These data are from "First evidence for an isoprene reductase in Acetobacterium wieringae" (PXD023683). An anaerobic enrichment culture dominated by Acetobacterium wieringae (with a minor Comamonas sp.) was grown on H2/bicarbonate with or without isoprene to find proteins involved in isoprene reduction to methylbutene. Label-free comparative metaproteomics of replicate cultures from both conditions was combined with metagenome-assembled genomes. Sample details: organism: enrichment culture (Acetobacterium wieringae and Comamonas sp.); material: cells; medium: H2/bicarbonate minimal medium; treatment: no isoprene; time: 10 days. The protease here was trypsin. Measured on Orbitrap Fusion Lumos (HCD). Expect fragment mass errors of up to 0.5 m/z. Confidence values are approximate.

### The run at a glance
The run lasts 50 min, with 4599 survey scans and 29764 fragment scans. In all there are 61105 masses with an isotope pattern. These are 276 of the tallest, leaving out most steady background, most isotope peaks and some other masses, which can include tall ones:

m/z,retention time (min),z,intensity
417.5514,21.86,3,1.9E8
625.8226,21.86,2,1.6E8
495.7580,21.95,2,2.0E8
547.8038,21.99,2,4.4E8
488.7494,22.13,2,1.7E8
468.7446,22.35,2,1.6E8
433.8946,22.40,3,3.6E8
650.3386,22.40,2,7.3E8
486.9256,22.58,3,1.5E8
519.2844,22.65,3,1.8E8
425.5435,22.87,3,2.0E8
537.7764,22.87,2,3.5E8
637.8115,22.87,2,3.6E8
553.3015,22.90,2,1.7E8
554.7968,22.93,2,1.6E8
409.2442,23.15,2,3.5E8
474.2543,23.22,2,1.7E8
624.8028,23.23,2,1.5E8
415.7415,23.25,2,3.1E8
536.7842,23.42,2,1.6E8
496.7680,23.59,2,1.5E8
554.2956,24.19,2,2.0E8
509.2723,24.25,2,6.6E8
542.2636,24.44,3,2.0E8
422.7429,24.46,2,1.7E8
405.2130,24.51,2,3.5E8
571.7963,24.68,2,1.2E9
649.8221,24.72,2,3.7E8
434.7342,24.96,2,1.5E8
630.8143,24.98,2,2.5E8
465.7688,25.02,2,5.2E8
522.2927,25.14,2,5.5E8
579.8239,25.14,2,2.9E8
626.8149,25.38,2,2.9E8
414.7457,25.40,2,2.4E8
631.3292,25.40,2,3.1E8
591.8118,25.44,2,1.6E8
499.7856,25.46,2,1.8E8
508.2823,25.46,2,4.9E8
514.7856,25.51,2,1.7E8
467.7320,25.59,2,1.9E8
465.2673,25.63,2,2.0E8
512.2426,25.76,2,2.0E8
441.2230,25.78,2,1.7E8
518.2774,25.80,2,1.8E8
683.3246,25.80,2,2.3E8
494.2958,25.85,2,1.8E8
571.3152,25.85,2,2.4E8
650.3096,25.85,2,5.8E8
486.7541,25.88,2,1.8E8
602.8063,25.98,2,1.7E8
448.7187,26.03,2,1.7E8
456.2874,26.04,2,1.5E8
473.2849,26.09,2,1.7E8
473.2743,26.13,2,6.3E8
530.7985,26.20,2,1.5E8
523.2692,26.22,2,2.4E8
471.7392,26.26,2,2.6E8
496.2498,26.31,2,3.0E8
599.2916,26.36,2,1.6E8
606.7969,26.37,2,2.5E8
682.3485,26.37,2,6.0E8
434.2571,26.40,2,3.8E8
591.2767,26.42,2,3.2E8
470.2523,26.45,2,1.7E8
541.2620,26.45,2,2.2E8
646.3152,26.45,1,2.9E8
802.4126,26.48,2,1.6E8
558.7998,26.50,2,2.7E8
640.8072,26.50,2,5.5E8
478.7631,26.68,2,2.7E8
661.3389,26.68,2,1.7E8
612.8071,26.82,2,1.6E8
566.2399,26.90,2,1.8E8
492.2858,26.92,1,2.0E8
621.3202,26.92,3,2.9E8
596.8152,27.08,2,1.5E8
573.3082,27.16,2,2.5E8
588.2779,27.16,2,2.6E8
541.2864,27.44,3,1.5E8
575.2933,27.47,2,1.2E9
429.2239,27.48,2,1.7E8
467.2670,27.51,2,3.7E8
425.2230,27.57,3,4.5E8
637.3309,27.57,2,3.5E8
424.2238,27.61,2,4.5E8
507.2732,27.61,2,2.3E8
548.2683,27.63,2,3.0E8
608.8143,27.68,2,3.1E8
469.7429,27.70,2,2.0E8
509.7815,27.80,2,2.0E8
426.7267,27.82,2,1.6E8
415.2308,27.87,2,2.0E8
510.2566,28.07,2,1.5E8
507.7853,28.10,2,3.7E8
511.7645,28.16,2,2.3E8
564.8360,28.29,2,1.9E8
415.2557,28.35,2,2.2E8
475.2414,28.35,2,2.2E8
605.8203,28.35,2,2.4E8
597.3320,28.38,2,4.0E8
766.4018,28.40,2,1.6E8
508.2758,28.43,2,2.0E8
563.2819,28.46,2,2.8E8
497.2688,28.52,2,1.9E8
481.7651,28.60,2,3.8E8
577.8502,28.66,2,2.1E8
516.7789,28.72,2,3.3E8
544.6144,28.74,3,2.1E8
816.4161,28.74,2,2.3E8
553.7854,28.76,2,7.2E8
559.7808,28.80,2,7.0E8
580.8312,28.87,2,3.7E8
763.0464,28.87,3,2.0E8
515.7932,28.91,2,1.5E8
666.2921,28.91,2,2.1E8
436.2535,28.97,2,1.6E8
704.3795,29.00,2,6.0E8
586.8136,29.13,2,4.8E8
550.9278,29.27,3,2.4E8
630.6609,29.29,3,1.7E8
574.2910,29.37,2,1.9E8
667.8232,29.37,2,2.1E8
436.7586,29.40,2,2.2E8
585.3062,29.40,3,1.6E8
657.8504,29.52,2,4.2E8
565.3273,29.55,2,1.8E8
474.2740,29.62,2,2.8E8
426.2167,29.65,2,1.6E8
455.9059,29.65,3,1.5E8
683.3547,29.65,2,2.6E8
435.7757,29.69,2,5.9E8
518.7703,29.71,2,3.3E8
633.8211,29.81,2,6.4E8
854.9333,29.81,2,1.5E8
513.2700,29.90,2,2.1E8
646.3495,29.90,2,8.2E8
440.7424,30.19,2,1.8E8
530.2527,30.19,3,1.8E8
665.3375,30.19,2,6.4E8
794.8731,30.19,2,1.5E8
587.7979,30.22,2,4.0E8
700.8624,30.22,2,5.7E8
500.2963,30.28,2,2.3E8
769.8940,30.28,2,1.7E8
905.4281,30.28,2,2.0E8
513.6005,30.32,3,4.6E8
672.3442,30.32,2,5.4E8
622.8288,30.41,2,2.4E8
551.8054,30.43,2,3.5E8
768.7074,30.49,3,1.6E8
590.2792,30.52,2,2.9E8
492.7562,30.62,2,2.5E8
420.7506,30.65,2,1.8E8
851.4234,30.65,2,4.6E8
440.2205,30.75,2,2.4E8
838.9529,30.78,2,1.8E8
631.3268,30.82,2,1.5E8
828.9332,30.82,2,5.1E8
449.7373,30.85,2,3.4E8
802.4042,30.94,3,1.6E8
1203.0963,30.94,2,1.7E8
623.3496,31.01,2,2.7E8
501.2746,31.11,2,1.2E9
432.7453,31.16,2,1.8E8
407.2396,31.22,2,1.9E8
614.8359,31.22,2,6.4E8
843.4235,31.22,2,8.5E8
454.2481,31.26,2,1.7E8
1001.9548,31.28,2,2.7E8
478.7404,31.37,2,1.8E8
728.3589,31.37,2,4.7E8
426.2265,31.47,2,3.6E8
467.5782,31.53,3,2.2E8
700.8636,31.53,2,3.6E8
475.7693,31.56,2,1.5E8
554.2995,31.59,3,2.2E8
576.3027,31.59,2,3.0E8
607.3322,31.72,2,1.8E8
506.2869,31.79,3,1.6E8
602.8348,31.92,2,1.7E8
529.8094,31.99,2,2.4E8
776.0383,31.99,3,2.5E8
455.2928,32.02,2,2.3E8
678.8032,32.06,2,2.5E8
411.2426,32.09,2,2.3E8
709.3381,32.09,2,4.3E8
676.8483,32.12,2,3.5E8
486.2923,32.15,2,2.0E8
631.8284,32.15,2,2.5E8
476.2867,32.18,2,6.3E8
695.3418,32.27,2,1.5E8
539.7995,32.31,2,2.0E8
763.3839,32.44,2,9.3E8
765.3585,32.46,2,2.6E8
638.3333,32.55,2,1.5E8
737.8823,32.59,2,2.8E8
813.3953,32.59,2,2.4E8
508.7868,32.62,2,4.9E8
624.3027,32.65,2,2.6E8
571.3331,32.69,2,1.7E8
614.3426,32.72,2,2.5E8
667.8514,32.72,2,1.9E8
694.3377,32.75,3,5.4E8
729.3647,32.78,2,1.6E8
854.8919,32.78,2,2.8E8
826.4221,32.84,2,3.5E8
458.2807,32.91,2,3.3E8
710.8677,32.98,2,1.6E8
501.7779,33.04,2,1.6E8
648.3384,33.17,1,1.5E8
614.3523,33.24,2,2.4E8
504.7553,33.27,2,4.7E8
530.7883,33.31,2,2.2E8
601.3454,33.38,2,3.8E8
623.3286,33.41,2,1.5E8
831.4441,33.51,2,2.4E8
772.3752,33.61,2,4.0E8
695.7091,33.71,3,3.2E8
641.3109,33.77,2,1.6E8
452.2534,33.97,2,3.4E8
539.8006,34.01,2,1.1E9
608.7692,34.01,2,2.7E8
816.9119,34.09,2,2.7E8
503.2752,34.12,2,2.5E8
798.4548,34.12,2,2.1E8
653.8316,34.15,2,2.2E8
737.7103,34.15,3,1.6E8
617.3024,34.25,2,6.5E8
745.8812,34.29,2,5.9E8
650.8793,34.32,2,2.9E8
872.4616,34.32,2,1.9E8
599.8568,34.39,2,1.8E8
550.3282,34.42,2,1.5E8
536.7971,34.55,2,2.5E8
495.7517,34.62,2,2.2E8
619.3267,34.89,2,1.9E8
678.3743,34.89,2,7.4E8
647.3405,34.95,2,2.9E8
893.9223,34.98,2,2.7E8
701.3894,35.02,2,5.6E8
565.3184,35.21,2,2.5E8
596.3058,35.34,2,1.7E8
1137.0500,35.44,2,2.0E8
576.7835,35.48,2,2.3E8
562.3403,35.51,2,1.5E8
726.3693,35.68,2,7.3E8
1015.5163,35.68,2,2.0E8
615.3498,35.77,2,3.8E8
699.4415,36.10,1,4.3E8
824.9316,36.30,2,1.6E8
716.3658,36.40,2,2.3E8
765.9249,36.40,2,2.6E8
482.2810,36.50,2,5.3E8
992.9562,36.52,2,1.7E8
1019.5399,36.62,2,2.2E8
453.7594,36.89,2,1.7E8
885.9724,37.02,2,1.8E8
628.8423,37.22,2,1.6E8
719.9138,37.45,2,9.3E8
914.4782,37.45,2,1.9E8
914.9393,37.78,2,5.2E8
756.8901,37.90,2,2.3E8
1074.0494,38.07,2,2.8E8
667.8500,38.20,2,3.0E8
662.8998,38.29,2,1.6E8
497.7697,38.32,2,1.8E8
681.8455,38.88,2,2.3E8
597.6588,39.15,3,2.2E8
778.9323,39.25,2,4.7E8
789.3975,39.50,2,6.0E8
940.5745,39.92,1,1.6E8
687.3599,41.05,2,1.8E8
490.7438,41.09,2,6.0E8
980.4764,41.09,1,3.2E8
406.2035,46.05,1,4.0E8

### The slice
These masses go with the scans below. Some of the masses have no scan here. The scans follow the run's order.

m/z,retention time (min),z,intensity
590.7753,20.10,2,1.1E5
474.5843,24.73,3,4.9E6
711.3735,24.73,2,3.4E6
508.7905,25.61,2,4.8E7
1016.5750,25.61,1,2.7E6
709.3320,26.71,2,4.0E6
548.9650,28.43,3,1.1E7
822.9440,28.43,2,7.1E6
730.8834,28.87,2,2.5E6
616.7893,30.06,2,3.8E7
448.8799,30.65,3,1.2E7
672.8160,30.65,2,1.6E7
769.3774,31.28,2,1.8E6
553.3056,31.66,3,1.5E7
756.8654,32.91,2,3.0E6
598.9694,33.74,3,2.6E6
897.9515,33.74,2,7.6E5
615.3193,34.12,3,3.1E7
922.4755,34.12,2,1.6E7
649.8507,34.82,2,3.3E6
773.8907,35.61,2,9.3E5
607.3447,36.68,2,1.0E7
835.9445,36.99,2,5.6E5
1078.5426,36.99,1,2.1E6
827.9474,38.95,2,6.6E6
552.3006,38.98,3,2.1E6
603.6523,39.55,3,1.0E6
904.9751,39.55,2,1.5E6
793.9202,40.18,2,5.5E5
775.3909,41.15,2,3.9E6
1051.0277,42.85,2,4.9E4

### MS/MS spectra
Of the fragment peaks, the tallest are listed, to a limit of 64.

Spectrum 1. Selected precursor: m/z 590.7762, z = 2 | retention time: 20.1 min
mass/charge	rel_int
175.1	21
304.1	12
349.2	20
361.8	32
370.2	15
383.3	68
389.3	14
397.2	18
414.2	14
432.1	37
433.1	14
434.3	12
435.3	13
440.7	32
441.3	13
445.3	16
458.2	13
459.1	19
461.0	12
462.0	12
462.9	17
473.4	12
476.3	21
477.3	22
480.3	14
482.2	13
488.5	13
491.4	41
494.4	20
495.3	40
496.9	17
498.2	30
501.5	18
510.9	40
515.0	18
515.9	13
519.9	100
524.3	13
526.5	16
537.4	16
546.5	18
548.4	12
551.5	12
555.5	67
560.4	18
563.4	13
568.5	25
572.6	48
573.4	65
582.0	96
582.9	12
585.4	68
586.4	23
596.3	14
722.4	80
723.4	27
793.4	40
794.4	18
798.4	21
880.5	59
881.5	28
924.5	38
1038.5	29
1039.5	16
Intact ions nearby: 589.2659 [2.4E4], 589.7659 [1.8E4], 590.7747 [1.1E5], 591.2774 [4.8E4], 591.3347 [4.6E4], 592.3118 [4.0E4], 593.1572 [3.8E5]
Call: AAGTSAHSDHAR
How sure: near certain
Explained peaks:
y1 175.1
y6^2 361.8
b5-18 370.2
y3 383.3
y7^2 397.2
y8^2 440.7
y4-18 480.3
y9^2 491.4
y4 498.2
y10^2 519.9
y11^2 555.5
prec-18^2 582.0
y5 585.4
y5+i 586.4
b7 596.3
y6 722.4
y6+i 723.4
y7 793.4
y7+i 794.4
b9 798.4
y8 880.5
y8+i 881.5
y10 1038.5
y10+i 1039.5

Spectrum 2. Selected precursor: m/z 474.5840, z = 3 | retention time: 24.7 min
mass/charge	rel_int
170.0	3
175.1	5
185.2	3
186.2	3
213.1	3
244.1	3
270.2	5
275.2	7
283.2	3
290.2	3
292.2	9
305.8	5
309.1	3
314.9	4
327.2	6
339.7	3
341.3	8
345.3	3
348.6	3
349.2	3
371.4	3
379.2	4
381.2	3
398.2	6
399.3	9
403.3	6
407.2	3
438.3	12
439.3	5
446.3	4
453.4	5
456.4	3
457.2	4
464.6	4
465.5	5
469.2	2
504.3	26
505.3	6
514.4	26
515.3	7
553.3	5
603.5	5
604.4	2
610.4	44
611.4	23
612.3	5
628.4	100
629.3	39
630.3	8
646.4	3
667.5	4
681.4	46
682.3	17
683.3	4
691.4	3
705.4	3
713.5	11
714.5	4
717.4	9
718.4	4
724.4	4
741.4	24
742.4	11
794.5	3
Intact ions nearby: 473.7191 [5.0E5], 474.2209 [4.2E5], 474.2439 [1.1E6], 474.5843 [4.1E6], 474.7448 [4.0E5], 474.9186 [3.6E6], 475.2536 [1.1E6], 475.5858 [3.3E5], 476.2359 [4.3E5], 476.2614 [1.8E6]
Call: RIEDNLAGDYKK
How sure: near certain
Explained peaks:
b2 270.2
y2 275.2
y6^2 341.3
b3 399.3
y3 438.3
b4 514.4
b4+i 515.3
y4 553.3
y5 610.4
b5 628.4
b5+i 629.3
y6 681.4
y6+i 682.3
a6 713.5
b6 741.4
b6+i 742.4

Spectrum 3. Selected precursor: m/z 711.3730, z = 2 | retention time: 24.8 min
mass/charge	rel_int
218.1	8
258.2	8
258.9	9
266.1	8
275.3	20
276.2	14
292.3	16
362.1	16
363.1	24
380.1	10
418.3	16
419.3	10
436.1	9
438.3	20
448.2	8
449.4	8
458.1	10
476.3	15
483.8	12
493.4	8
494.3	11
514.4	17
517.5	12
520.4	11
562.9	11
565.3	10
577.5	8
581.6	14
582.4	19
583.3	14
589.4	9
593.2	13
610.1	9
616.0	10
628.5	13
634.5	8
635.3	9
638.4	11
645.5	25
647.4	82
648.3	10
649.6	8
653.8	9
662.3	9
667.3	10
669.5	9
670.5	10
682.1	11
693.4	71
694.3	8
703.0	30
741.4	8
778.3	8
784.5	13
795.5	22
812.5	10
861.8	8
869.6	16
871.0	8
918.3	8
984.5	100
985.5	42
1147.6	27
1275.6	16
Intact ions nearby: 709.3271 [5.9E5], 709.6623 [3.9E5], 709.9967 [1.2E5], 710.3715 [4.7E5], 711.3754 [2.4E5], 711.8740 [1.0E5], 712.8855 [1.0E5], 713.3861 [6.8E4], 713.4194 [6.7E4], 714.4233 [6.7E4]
Same neutral mass as scan 2, at another charge and at about the same time. The peaks in common include scan 2's b4, b5, b6, y2 and y3.
Call: RIEDNLAGDYKK
How sure: near certain
Explained peaks:
y2-17 258.2
y2 275.3
y3 438.3
b4 514.4
b5 628.5
b6 741.4
a7 784.5
b7-17 795.5
b7 812.5
b8 869.6
b9 984.5
b9+i 985.5
b10 1147.6
b11 1275.6

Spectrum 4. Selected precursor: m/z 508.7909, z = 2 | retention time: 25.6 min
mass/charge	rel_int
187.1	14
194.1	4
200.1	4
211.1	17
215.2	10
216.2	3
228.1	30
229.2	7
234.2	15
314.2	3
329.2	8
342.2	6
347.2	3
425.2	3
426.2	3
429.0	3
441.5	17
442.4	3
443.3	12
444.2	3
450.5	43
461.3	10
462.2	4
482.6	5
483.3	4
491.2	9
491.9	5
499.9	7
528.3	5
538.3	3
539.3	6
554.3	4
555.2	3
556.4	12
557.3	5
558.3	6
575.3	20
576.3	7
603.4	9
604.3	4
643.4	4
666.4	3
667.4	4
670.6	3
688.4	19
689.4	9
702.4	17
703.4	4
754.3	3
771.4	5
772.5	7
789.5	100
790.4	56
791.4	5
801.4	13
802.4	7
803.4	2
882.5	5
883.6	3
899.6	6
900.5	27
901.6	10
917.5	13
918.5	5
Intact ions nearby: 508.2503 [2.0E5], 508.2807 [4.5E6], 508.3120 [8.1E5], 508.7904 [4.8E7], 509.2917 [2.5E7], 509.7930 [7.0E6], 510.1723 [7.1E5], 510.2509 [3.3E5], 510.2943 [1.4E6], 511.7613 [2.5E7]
Call: VQTLNNISK
How sure: near certain
Explained peaks:
a2 200.1
b2-17 211.1
b2 228.1
y2 234.2
b3 329.2
y3 347.2
b4-17 425.2
y4-18 443.3
y8-18^2 450.5
y4 461.3
y4+i 462.2
a5 528.3
b5-18 538.3
b5-17 539.3
b5 556.4
y5-17 558.3
y5 575.3
y5+i 576.3
y6 688.4
y6+i 689.4
y7-18 771.4
y7-17 772.5
y7 789.5
y7+i 790.4
y8-18 899.6
y8-17 900.5
y8-17+i 901.6
y8 917.5
y8+i 918.5

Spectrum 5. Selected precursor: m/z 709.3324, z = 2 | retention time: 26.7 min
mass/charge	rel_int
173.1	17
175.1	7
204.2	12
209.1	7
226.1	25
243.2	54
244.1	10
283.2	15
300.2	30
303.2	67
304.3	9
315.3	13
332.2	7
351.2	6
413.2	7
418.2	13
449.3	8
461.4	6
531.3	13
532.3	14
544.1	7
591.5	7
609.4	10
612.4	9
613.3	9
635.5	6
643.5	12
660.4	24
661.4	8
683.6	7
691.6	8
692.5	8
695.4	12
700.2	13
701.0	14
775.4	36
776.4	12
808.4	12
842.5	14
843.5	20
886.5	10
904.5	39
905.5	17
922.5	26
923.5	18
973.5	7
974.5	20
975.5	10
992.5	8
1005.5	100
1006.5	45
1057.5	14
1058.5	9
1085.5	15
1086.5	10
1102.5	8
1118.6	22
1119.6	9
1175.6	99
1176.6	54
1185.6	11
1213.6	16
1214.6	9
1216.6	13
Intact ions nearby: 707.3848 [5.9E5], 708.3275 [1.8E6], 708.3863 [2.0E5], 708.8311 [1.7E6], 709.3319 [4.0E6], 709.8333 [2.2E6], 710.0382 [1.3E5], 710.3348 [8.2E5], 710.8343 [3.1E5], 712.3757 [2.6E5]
Call: NQGLTEDEIDQR
How sure: near certain
Explained peaks:
y1 175.1
b2-17 226.1
b2 243.2
b3-17 283.2
b3 300.2
y2 303.2
b4 413.2
y3 418.2
y4 531.3
y5 660.4
y5+i 661.4
y6 775.4
y6+i 776.4
y7-18 886.5
y7 904.5
y7+i 905.5
y8 1005.5
y8+i 1006.5
y9 1118.6
y9+i 1119.6
y10 1175.6
y10+i 1176.6

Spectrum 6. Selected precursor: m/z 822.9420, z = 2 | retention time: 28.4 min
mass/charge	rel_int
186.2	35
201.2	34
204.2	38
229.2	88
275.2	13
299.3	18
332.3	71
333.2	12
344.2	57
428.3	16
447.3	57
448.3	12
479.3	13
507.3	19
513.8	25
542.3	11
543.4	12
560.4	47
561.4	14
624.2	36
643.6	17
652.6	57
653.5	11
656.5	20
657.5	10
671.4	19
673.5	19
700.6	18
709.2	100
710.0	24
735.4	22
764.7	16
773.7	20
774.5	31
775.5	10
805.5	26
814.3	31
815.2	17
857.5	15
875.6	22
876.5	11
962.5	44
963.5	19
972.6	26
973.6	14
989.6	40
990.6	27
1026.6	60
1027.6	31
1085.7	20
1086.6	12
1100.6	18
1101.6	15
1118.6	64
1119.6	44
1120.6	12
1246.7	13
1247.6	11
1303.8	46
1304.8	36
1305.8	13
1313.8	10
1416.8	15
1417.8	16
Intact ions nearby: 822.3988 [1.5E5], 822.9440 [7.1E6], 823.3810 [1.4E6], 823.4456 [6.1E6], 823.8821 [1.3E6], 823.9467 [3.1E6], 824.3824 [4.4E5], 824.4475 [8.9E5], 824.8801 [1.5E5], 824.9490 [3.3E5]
Call: VEIGKENTTIIDGAGK
How sure: near certain
Explained peaks:
y2-18 186.2
a2 201.2
y2 204.2
b2 229.2
y3 275.2
y4 332.3
y5 447.3
y5+i 448.3
y6-18 542.3
b10^2 or y6-17 543.4
y6 560.4
y6+i 561.4
y12^2 624.2
y13^2 652.6
b6 656.5
b6+i 657.5
y7 673.5
y14^2 709.2
y15^2 773.7
y8 774.5
y8+i 775.5
prec-18^2 814.3
y9-18 857.5
y9 875.6
y9+i 876.5
b9 972.6
b9+i 973.6
y10 989.6
y10+i 990.6
b10 1085.7
b10+i 1086.6
y11-18 1100.6
y11 1118.6
y11+i 1119.6
y12 1246.7
y12+i 1247.6
y13 1303.8
y13+i 1304.8
b12 1313.8
y14 1416.8
y14+i 1417.8

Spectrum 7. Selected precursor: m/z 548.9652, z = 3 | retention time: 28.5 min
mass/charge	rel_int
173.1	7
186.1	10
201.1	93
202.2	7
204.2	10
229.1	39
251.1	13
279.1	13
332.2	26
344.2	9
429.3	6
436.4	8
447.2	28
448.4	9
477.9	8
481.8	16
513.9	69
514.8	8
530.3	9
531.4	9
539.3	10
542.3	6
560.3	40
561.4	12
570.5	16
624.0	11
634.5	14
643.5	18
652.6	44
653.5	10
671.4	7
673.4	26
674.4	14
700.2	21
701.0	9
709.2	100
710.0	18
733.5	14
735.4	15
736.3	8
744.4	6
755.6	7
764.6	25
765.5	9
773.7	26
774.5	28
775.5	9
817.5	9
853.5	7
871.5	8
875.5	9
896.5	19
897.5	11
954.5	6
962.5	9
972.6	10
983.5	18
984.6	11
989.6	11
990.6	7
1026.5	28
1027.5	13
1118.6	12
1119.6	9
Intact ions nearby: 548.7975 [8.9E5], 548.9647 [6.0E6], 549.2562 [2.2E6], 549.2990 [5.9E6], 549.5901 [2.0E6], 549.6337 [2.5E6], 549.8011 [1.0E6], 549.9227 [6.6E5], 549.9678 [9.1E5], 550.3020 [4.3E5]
The same neutral mass as scan 6, in a different charge state and at about the same time. The peaks in common include that scan's y8, y9, y10, y11, y12^2, y13^2, y14^2 and y15^2.
Call: VEIGKENTTIIDGAGK
How sure: near certain
Explained peaks:
a2 201.1
y2 204.2
b2 229.1
y4 332.2
b8^2 436.4
y5 447.2
y5+i 448.4
b9-18^2 477.9
y6-18 542.3
y6 560.3
y6+i 561.4
y12^2 624.0
y13^2 652.6
y7 673.4
y7+i 674.4
y14^2 709.2
y15-18^2 764.6
y15^2 773.7
y8 774.5
y8+i 775.5
b8-18 853.5
b8 871.5
y9 875.5
b9-18 954.5
b9 972.6
y10 989.6
y10+i 990.6
y11 1118.6
y11+i 1119.6

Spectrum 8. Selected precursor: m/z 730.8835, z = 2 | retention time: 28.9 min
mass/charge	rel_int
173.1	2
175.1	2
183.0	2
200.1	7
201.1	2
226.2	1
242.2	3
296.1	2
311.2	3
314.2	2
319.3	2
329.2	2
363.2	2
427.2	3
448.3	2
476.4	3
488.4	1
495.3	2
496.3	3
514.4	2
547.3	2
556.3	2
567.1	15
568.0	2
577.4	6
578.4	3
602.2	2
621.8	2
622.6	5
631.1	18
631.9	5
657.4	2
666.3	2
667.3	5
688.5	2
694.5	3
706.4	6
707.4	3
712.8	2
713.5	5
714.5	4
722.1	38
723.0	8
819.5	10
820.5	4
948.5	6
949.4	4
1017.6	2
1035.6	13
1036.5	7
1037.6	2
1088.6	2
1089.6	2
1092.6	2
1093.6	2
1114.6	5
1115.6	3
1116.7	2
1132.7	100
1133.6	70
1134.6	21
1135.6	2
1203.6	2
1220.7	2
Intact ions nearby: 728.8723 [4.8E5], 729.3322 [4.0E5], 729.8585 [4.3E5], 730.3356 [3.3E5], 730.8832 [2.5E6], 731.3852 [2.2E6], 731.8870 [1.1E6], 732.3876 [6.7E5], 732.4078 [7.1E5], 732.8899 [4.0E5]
Call: EAKPSELETLTSR
How sure: near certain
Explained peaks:
a2 173.1
y1 175.1
b3-18 311.2
y3 363.2
y4 476.4
b5-17 496.3
y10^2 567.1
y5 577.4
y5+i 578.4
y11^2 631.1
y6 706.4
y6+i 707.4
prec-18^2 722.1
y7 819.5
y7+i 820.5
y8 948.5
y8+i 949.4
y9 1035.6
y9+i 1036.5
y10-18 1114.6
y10 1132.7
y10+i 1133.6

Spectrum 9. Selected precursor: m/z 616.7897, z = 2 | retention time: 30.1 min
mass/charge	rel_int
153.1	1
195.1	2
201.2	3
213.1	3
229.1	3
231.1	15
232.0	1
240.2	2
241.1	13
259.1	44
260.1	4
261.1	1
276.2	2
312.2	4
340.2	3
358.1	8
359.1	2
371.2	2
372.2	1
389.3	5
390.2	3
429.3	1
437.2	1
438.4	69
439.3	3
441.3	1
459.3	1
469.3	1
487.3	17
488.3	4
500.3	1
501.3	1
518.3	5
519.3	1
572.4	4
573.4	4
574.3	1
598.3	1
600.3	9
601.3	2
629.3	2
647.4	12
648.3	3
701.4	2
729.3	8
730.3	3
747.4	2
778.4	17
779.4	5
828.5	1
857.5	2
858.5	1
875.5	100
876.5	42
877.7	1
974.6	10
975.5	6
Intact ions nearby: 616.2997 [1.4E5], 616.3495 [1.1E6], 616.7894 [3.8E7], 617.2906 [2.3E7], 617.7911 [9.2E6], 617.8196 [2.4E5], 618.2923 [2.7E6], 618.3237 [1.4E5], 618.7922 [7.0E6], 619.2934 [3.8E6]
Call: EEVPMEEIEK
How sure: near certain
Explained peaks:
a2 231.1
b2-18 241.1
b2 259.1
y2 276.2
b3-18 340.2
b3 358.1
b3+i 359.1
y3 389.3
y7^2 438.4
y4 518.3
y4+i 519.3
y5 647.4
y5+i 648.3
y6 778.4
y6+i 779.4
y7-18 857.5
y7 875.5
y7+i 876.5
y8 974.6
y8+i 975.5

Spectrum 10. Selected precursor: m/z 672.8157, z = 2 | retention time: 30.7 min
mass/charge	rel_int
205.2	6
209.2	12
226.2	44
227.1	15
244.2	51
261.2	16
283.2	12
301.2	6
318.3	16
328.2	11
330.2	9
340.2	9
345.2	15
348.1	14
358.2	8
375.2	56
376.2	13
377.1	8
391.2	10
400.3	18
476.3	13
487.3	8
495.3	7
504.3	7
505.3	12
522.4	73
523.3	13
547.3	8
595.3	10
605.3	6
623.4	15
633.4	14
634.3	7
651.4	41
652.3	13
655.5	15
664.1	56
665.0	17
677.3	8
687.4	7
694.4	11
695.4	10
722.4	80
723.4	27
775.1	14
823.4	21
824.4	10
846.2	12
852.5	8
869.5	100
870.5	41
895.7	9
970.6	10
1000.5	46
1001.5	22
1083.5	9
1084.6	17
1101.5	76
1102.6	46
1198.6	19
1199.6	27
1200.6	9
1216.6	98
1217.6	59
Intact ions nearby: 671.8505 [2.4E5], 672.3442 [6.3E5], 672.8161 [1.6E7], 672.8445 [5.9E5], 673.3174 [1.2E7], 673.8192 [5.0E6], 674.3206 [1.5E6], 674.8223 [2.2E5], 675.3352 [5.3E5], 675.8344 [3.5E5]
Call: KDTMFAEFGGNK
How sure: near certain
Explained peaks:
b2-18 226.2
b2 244.2
y2 261.2
y3-17 301.2
y3 318.3
b3-17 328.2
b3 345.2
y4-17 358.2
y4 375.2
y4+i 376.2
b4 476.3
y5-18 504.3
y5-17 505.3
y5 522.4
y5+i 523.3
a5 595.3
b5-18 605.3
b5 623.4
y6-18 633.4
y6 651.4
y6+i 652.3
prec-18^2 664.1
b6-17 677.3
b6 694.4
y7 722.4
y7+i 723.4
b7 823.4
b7+i 824.4
y8-17 852.5
y8 869.5
y8+i 870.5
b8 970.6
y9 1000.5
y9+i 1001.5
y10-18 1083.5
b10 1084.6
y10 1101.5
y10+i 1102.6
b11 1198.6
y11-17 1199.6
y11-17+i 1200.6
y11 1216.6
y11+i 1217.6

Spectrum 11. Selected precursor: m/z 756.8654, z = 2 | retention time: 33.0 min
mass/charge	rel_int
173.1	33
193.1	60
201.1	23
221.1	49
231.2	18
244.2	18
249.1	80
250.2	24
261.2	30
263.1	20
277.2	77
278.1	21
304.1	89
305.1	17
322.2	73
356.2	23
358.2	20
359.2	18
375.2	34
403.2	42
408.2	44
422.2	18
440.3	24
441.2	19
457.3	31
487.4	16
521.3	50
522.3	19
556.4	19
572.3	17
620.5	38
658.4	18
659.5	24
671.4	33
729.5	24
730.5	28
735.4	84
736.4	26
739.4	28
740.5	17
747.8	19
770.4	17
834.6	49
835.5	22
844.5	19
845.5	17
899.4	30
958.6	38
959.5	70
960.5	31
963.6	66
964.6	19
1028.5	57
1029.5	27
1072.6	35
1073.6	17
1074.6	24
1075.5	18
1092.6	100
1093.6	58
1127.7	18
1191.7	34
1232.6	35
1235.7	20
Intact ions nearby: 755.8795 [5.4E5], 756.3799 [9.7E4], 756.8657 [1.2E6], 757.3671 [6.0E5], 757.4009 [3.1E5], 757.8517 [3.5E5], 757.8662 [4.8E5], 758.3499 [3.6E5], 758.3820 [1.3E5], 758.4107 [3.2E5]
Call: GYTVEEVDVLM(+15.99)NK
How sure: near certain
Explained peaks:
a2 193.1
b2 221.1
y2-17 244.2
y2 261.2
b3-18 304.1
b3 322.2
b4-18 403.2
y3 408.2
y4 521.3
y5 620.5
y6 735.4
y6+i 736.4
prec-18^2 747.8
y7 834.6
y7+i 835.5
y8 963.6
y8+i 964.6
y9-18 1074.6
y9-18+i 1075.5
y9 1092.6
y9+i 1093.6
y10 1191.7

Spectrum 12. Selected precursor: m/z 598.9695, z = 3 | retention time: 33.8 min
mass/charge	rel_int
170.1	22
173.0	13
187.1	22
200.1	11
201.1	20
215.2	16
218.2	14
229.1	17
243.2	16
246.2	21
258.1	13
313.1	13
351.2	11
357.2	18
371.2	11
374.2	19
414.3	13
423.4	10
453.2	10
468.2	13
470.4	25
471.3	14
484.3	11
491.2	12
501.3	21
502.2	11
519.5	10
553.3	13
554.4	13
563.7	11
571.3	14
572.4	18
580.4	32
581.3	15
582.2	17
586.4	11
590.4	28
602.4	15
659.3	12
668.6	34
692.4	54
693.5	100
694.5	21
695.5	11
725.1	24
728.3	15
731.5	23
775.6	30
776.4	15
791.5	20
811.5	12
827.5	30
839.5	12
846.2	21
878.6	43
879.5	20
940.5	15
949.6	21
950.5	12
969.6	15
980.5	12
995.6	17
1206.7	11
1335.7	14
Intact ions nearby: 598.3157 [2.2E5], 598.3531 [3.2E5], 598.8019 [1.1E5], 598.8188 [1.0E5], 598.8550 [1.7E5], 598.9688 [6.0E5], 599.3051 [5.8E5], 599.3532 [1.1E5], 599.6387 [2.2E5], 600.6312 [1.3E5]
Call: NMTIEEQAFEIDKVK
How sure: near certain
Explained peaks:
a2 218.2
b2-17 or y2-17 229.1
y2 or b2 246.2
y3 374.2
b5-18 571.3
y5 602.4
y11^2 668.6
y12^2 725.1
y6 731.5
y13^2 or b13^2 775.6
y7 878.6
y7+i 879.5
y8 949.6
y8+i 950.5
y10 1206.7
y11 1335.7

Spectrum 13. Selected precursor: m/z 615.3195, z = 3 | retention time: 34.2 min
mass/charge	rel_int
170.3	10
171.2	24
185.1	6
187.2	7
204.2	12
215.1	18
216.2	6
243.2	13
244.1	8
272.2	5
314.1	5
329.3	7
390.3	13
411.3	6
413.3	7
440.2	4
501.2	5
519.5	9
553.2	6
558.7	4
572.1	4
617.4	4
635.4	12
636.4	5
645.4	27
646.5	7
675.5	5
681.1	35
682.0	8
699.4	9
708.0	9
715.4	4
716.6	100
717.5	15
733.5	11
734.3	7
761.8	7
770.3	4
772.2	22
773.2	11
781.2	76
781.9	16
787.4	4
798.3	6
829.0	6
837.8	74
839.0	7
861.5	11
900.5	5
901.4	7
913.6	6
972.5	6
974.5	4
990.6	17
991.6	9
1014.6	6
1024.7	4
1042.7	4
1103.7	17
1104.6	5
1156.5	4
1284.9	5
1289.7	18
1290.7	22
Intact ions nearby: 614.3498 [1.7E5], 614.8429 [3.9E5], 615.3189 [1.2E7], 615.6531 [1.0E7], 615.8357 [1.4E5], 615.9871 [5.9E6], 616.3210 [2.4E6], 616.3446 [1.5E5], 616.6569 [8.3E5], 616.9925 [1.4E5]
Call: AVIEAAGEIEKVDEWGK
How sure: near certain
Explained peaks:
b2 171.2
y2-17 187.2
y2 204.2
y3 390.3
b4 413.3
y4-18 501.2
y4 519.5
y11^2 645.4
y12^2 681.1
y6-18 715.4
y13^2 716.6
y6 733.5
y14-18^2 772.2
y14^2 781.2
y15^2 837.8
y7 861.5
y8-18 972.5
y8 990.6
y8+i 991.6
y9 1103.7
y9+i 1104.6
y11 1289.7

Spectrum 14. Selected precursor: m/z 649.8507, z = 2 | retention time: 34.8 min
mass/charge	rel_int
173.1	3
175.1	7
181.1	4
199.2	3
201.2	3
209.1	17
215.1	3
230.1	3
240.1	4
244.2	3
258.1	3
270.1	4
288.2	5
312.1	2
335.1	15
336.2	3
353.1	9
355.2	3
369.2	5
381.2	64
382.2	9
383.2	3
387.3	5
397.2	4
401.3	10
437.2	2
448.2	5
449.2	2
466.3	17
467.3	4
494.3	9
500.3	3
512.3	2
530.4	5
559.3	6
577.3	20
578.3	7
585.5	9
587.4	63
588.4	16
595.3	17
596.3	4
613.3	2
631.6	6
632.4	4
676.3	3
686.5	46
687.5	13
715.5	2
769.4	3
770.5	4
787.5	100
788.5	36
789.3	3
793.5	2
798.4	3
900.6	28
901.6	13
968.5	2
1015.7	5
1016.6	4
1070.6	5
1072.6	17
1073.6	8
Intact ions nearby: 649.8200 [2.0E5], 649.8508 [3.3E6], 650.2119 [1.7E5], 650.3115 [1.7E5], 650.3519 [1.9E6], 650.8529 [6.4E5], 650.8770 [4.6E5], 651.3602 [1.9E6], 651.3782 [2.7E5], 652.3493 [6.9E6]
Call: EPGDITVGEIIR
How sure: near certain
Explained peaks:
y1 175.1
a2 199.2
b2-18 209.1
y2 288.2
b4-18 381.2
b4-18+i 382.2
y3 401.3
b5-18 494.3
b5 512.3
y4 530.4
y11^2 585.5
y5 587.4
y5+i 588.4
b6-18 595.3
b6-18+i 596.3
b6 613.3
y6 686.5
y6+i 687.5
b8 769.4
y7-17 770.5
y7 787.5
y7+i 788.5
y8 900.6
y8+i 901.6
y9 1015.7
y10 1072.6
y10+i 1073.6

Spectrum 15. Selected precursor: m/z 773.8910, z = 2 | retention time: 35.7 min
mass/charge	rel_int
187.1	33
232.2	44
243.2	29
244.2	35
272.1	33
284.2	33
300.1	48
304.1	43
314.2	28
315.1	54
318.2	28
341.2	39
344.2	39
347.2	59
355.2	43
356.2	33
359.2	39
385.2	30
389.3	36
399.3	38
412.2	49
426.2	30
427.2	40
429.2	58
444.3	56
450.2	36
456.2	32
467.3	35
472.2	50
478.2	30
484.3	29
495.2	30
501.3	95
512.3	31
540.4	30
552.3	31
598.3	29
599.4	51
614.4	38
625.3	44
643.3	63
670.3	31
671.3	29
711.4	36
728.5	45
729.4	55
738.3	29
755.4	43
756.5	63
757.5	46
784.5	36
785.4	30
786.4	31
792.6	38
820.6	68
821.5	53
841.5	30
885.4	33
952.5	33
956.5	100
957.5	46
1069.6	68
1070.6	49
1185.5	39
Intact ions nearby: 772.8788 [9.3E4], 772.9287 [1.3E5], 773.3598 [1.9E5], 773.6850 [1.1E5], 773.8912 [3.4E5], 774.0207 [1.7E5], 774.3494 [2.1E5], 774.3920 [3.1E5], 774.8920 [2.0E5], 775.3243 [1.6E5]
Call: AGADYLDLNIGPAEK
How sure: near certain
Explained peaks:
b4 315.1
y3 347.2
y4 444.3
b5 478.2
y5-17 484.3
y5 501.3
y6 614.4
y7 728.5
y14^2 738.3
y8 841.5
y9 956.5
y9+i 957.5
y10 1069.6
y10+i 1070.6

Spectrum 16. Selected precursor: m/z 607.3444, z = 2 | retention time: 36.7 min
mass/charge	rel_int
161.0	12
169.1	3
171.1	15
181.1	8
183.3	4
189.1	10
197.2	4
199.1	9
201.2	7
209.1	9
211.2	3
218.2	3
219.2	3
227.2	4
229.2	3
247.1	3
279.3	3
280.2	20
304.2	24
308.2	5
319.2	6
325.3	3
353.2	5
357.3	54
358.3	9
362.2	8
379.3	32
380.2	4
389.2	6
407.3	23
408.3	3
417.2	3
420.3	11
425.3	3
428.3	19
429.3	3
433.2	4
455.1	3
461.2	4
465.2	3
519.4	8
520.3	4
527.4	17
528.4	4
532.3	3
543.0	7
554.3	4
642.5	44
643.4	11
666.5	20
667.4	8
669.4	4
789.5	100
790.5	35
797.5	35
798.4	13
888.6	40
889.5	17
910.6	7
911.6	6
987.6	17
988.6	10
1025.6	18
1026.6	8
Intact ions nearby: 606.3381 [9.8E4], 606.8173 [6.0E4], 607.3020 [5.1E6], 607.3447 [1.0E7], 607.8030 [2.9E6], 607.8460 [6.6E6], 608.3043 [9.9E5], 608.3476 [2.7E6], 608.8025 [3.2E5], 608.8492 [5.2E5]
Call: EPVVFDVAPLK
How sure: toss-up
Other contenders: EPVVFDVAPIK (toss-up)
These differ only by I and L, which have the same mass.
Explained peaks for the leading candidate:
a2 199.1
b2-18 209.1
b2 227.2
b3-18 308.2
y3 357.3
y3+i 358.3
b4-18 407.3
b4 425.3
y4 428.3
y4+i 429.3
y5 527.4
y5+i 528.4
y10^2 543.0
b5-18 554.3
y6 642.5
y6+i 643.4
b6-18 669.4
y7 789.5
y7+i 790.5
y8 888.6
y8+i 889.5
y9 987.6
y9+i 988.6

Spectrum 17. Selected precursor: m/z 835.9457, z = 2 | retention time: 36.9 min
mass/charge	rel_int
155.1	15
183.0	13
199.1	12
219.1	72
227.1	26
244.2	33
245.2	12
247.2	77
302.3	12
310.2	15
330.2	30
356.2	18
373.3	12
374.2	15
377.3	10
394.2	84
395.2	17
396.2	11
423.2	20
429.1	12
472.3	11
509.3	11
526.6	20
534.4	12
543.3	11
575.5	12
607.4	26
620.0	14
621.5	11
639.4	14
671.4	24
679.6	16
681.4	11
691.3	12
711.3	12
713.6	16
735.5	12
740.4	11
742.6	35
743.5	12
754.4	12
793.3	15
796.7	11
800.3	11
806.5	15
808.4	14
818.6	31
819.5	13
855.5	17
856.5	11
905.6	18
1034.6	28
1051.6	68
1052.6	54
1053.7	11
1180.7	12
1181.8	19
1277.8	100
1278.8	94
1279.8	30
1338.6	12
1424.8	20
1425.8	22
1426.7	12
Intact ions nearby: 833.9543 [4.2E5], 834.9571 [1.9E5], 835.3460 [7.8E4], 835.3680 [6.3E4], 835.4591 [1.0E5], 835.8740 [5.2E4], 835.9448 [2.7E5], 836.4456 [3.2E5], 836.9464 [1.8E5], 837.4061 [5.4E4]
Call: M(+15.99)VFPEPVIAQAVEPK
How sure: near certain
Explained peaks:
a2 219.1
y2-17 227.1
y2 244.2
b2 247.2
y3-17 356.2
y3 373.3
b3 394.2
b3+i 395.2
y4 472.3
y10^2 526.6
y5 543.3
y12^2 639.4
y6 671.4
y7 742.6
y7+i 743.5
y8 855.5
y8+i 856.5
y10 1051.6
y10+i 1052.6
y11 1180.7
y12 1277.8
y12+i 1278.8
y13 1424.8
y13+i 1425.8

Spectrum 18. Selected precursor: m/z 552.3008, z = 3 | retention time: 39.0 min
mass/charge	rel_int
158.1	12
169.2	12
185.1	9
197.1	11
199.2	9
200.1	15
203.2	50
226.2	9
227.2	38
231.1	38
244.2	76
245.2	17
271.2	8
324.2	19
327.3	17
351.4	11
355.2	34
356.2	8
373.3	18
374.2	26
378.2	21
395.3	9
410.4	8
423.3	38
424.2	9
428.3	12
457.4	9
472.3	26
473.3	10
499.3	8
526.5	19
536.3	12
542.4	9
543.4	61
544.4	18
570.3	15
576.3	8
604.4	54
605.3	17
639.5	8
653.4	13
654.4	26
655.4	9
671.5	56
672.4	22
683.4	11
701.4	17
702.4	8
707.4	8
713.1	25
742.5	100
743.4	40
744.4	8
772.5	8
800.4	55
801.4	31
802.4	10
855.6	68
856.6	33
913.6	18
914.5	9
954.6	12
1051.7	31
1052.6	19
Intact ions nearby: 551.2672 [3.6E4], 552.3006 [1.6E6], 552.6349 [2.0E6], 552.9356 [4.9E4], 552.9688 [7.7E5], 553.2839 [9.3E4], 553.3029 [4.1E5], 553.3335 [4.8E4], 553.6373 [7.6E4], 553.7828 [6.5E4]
Relative to scan 17, this peptide measures about 16.00 Da lighter. Recurring here: scan 17's y4, y5, y6, y7, y8, y10, y10^2 and y12^2. Moved by the same mass: that scan's b2 to 231.1, b3 to 378.2.
Call: MVFPEPVIAQAVEPK
How sure: near certain
Explained peaks:
a2 203.2
y2-18 226.2
y2-17 227.2
b2 231.1
y2 244.2
y3-18 355.2
y3 373.3
b3 378.2
y8^2 428.3
b8^2 457.4
y4 472.3
y4+i 473.3
y10^2 526.5
y5 543.4
y5+i 544.4
a5 576.3
b5 604.4
b5+i 605.3
y12^2 639.5
y6-18 653.4
y6-17 654.4
y6-17+i 655.4
y6 671.5
y6+i 672.4
b6-18 683.4
b6 701.4
b6+i 702.4
y13^2 713.1
y7 742.5
y7+i 743.4
b7 800.4
b7+i 801.4
y8 855.6
y8+i 856.6
b8 913.6
b8+i 914.5
y9 954.6
y10 1051.7
y10+i 1052.6

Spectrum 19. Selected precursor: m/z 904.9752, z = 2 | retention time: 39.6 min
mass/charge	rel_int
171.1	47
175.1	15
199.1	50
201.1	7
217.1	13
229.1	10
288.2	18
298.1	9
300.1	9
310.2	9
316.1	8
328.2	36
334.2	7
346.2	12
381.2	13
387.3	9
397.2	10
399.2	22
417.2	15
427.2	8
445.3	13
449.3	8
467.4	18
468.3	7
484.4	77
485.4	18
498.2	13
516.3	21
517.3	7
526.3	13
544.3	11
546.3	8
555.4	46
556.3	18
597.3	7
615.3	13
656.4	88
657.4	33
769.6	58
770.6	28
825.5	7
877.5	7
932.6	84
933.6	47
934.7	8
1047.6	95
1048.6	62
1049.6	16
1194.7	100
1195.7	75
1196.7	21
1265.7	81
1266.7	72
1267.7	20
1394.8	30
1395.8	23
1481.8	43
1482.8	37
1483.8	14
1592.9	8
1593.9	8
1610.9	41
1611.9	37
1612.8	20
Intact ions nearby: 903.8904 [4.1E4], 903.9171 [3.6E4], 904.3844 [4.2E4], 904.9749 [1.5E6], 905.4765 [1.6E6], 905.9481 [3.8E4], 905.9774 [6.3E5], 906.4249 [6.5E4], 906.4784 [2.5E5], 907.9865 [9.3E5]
Call: VVESEAFDYLTAPIVR
How sure: near certain
Explained peaks:
a2 171.1
y1 175.1
b2 199.1
a3 300.1
b3-18 310.2
b3 328.2
y3 or a4 387.3
b4-18 397.2
y4 484.4
y4+i 485.4
a5 516.3
b5-18 526.3
b5 544.3
y5 555.4
y5+i 556.3
b6-18 597.3
b6 615.3
y6 656.4
y6+i 657.4
y7 769.6
y7+i 770.6
b8 877.5
y8 932.6
y8+i 933.6
y9 1047.6
y9+i 1048.6
y10 1194.7
y10+i 1195.7
y11 1265.7
y11+i 1266.7
y12 1394.8
y12+i 1395.8
y13 1481.8
y13+i 1482.8
y14-18 1592.9
y14 1610.9
y14+i 1611.9

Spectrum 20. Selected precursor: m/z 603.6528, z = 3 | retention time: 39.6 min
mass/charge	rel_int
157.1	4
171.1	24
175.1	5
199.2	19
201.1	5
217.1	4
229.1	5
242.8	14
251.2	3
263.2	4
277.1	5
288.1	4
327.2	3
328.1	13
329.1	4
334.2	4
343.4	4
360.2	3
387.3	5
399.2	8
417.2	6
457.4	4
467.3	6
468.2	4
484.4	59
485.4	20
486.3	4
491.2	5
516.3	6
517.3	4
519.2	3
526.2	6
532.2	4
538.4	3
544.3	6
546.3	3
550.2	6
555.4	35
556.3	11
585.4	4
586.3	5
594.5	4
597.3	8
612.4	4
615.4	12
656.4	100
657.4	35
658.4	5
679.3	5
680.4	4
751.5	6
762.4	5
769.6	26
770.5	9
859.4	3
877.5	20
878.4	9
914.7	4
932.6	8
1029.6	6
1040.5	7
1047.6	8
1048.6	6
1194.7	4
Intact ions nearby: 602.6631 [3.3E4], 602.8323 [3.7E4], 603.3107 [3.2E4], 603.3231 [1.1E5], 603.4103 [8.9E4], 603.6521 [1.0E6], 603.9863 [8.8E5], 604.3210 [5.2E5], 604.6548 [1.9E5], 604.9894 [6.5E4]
The same neutral mass as scan 19, at another charge and at about the same time. Recurring here: that scan's y1, y4, y5, y6, y7, y8, y9 and y10.
Call: VVESEAFDYLTAPIVR
How sure: near certain
Explained peaks:
a2 171.1
y1 175.1
b2 199.2
y4^2 242.8
b3 328.1
y4 484.4
y4+i 485.4
y5-17 538.4
b5 544.3
y5 555.4
y5+i 556.3
b6 615.4
y6 656.4
y6+i 657.4
y7-18 751.5
b7 762.4
y7 769.6
y7+i 770.5
b8 877.5
b8+i 878.4
y8 932.6
y9-18 1029.6
b9 1040.5
y9 1047.6
y9+i 1048.6
y10 1194.7

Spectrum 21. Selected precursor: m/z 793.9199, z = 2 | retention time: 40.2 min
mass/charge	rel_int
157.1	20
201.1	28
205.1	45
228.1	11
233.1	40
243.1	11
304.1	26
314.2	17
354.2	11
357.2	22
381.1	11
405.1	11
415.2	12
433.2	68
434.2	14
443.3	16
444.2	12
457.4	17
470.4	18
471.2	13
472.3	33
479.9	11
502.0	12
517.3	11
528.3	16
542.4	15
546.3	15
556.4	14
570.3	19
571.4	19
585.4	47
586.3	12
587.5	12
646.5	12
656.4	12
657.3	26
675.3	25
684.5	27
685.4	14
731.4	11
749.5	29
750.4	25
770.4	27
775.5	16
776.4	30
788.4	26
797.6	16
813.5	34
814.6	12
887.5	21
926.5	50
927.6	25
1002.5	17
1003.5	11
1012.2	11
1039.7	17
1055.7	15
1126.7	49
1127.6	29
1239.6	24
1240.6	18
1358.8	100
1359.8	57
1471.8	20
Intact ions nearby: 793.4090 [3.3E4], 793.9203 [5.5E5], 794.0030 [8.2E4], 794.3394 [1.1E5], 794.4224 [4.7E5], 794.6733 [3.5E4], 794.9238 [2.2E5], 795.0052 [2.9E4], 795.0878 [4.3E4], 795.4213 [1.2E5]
Call: TMAEIELVDIKDIP
How sure: near certain
Explained peaks:
a2 205.1
b2 233.1
b3 304.1
a4 405.1
b4-18 415.2
b4 433.2
b4+i 434.2
y4 472.3
b5-18 528.3
b5 546.3
y5 585.4
y5+i 586.3
b6-18 657.3
b6 675.3
b7-18 770.4
b7 788.4
b8 887.5
b9 1002.5
b9+i 1003.5
b12 1358.8
b12+i 1359.8
b13 1471.8

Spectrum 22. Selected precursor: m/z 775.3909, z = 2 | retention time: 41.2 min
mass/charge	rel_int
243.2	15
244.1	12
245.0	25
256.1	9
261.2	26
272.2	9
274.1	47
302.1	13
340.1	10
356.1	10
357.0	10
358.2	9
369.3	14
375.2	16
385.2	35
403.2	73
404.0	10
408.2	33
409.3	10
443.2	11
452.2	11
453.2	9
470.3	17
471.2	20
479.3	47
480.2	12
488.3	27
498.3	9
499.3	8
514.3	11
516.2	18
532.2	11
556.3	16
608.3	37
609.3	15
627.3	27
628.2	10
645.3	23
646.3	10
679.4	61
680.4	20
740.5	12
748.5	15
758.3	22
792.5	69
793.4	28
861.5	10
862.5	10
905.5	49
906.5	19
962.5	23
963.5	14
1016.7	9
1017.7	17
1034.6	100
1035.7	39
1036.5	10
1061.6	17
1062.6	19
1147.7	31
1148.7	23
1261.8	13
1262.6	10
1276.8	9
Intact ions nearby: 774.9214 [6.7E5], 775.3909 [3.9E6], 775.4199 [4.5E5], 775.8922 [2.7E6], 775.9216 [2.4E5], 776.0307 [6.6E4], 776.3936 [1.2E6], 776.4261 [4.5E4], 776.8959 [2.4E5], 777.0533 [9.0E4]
Call: TGDEIEILAEAFNK
How sure: near certain
Explained peaks:
y2-18 243.2
b3-18 256.1
y2 261.2
b3 274.1
a4 375.2
b4-18 385.2
b4 403.2
b4+i 404.0
y3 408.2
y3+i 409.3
y4 479.3
y4+i 480.2
a5 488.3
b5-18 498.3
b5 516.2
y5 608.3
y5+i 609.3
b6-18 627.3
b6-18+i 628.2
b6 645.3
b6+i 646.3
y6 679.4
y6+i 680.4
b7-18 740.5
b7 758.3
y7 792.5
y7+i 793.4
y8 905.5
y8+i 906.5
y9 1034.6
y9+i 1035.7
y10 1147.7
y10+i 1148.7
y11 1276.8

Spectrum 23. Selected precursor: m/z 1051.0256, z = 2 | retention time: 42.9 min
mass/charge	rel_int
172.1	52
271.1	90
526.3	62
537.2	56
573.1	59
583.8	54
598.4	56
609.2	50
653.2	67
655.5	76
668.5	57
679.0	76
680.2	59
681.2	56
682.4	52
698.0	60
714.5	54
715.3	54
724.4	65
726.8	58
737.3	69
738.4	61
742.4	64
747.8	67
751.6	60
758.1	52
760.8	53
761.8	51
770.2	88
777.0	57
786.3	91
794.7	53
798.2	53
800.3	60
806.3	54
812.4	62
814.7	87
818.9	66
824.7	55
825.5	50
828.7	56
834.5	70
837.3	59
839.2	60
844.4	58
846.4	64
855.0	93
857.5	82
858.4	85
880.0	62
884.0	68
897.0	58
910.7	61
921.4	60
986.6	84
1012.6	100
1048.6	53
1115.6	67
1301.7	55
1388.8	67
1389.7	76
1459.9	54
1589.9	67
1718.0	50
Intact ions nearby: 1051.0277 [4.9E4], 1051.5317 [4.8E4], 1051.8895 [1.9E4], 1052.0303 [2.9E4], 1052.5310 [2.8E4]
Call: NGVLEEASWEEALNLVAEK
How sure: near certain
Explained peaks:
b2 172.1
b3 271.1
b8 800.3
y8 857.5
y9 986.6
y10 1115.6
y11 1301.7
y12 1388.8
y13 1459.9
y15 1718.0

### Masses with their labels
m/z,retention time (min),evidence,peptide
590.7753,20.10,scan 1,AAGTSAHSDHAR
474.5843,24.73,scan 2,RIEDNLAGDYKK
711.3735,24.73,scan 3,RIEDNLAGDYKK
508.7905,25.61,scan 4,VQTLNNISK
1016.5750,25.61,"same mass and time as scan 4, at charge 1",VQTLNNISK
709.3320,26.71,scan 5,NQGLTEDEIDQR
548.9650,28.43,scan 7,VEIGKENTTIIDGAGK
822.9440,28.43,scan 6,VEIGKENTTIIDGAGK
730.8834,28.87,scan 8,EAKPSELETLTSR
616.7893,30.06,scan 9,EEVPMEEIEK
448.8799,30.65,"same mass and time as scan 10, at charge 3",KDTMFAEFGGNK
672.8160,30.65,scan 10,KDTMFAEFGGNK
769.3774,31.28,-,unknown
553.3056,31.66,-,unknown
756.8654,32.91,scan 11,GYTVEEVDVLM(+15.99)NK
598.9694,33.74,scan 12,NMTIEEQAFEIDKVK
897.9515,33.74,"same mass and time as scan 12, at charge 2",NMTIEEQAFEIDKVK
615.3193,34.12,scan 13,AVIEAAGEIEKVDEWGK
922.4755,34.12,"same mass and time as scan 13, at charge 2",AVIEAAGEIEKVDEWGK
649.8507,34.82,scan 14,EPGDITVGEIIR
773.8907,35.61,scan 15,AGADYLDLNIGPAEK
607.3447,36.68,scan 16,EPVVFDVAPLK (I or L uncertain)
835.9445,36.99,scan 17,M(+15.99)VFPEPVIAQAVEPK
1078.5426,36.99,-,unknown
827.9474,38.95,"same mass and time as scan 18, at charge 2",MVFPEPVIAQAVEPK
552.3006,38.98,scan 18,MVFPEPVIAQAVEPK
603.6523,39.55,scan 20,VVESEAFDYLTAPIVR
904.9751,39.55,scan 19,VVESEAFDYLTAPIVR
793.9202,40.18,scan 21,TMAEIELVDIKDIP
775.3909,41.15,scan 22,TGDEIEILAEAFNK
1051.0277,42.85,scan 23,NGVLEEASWEEALNLVAEK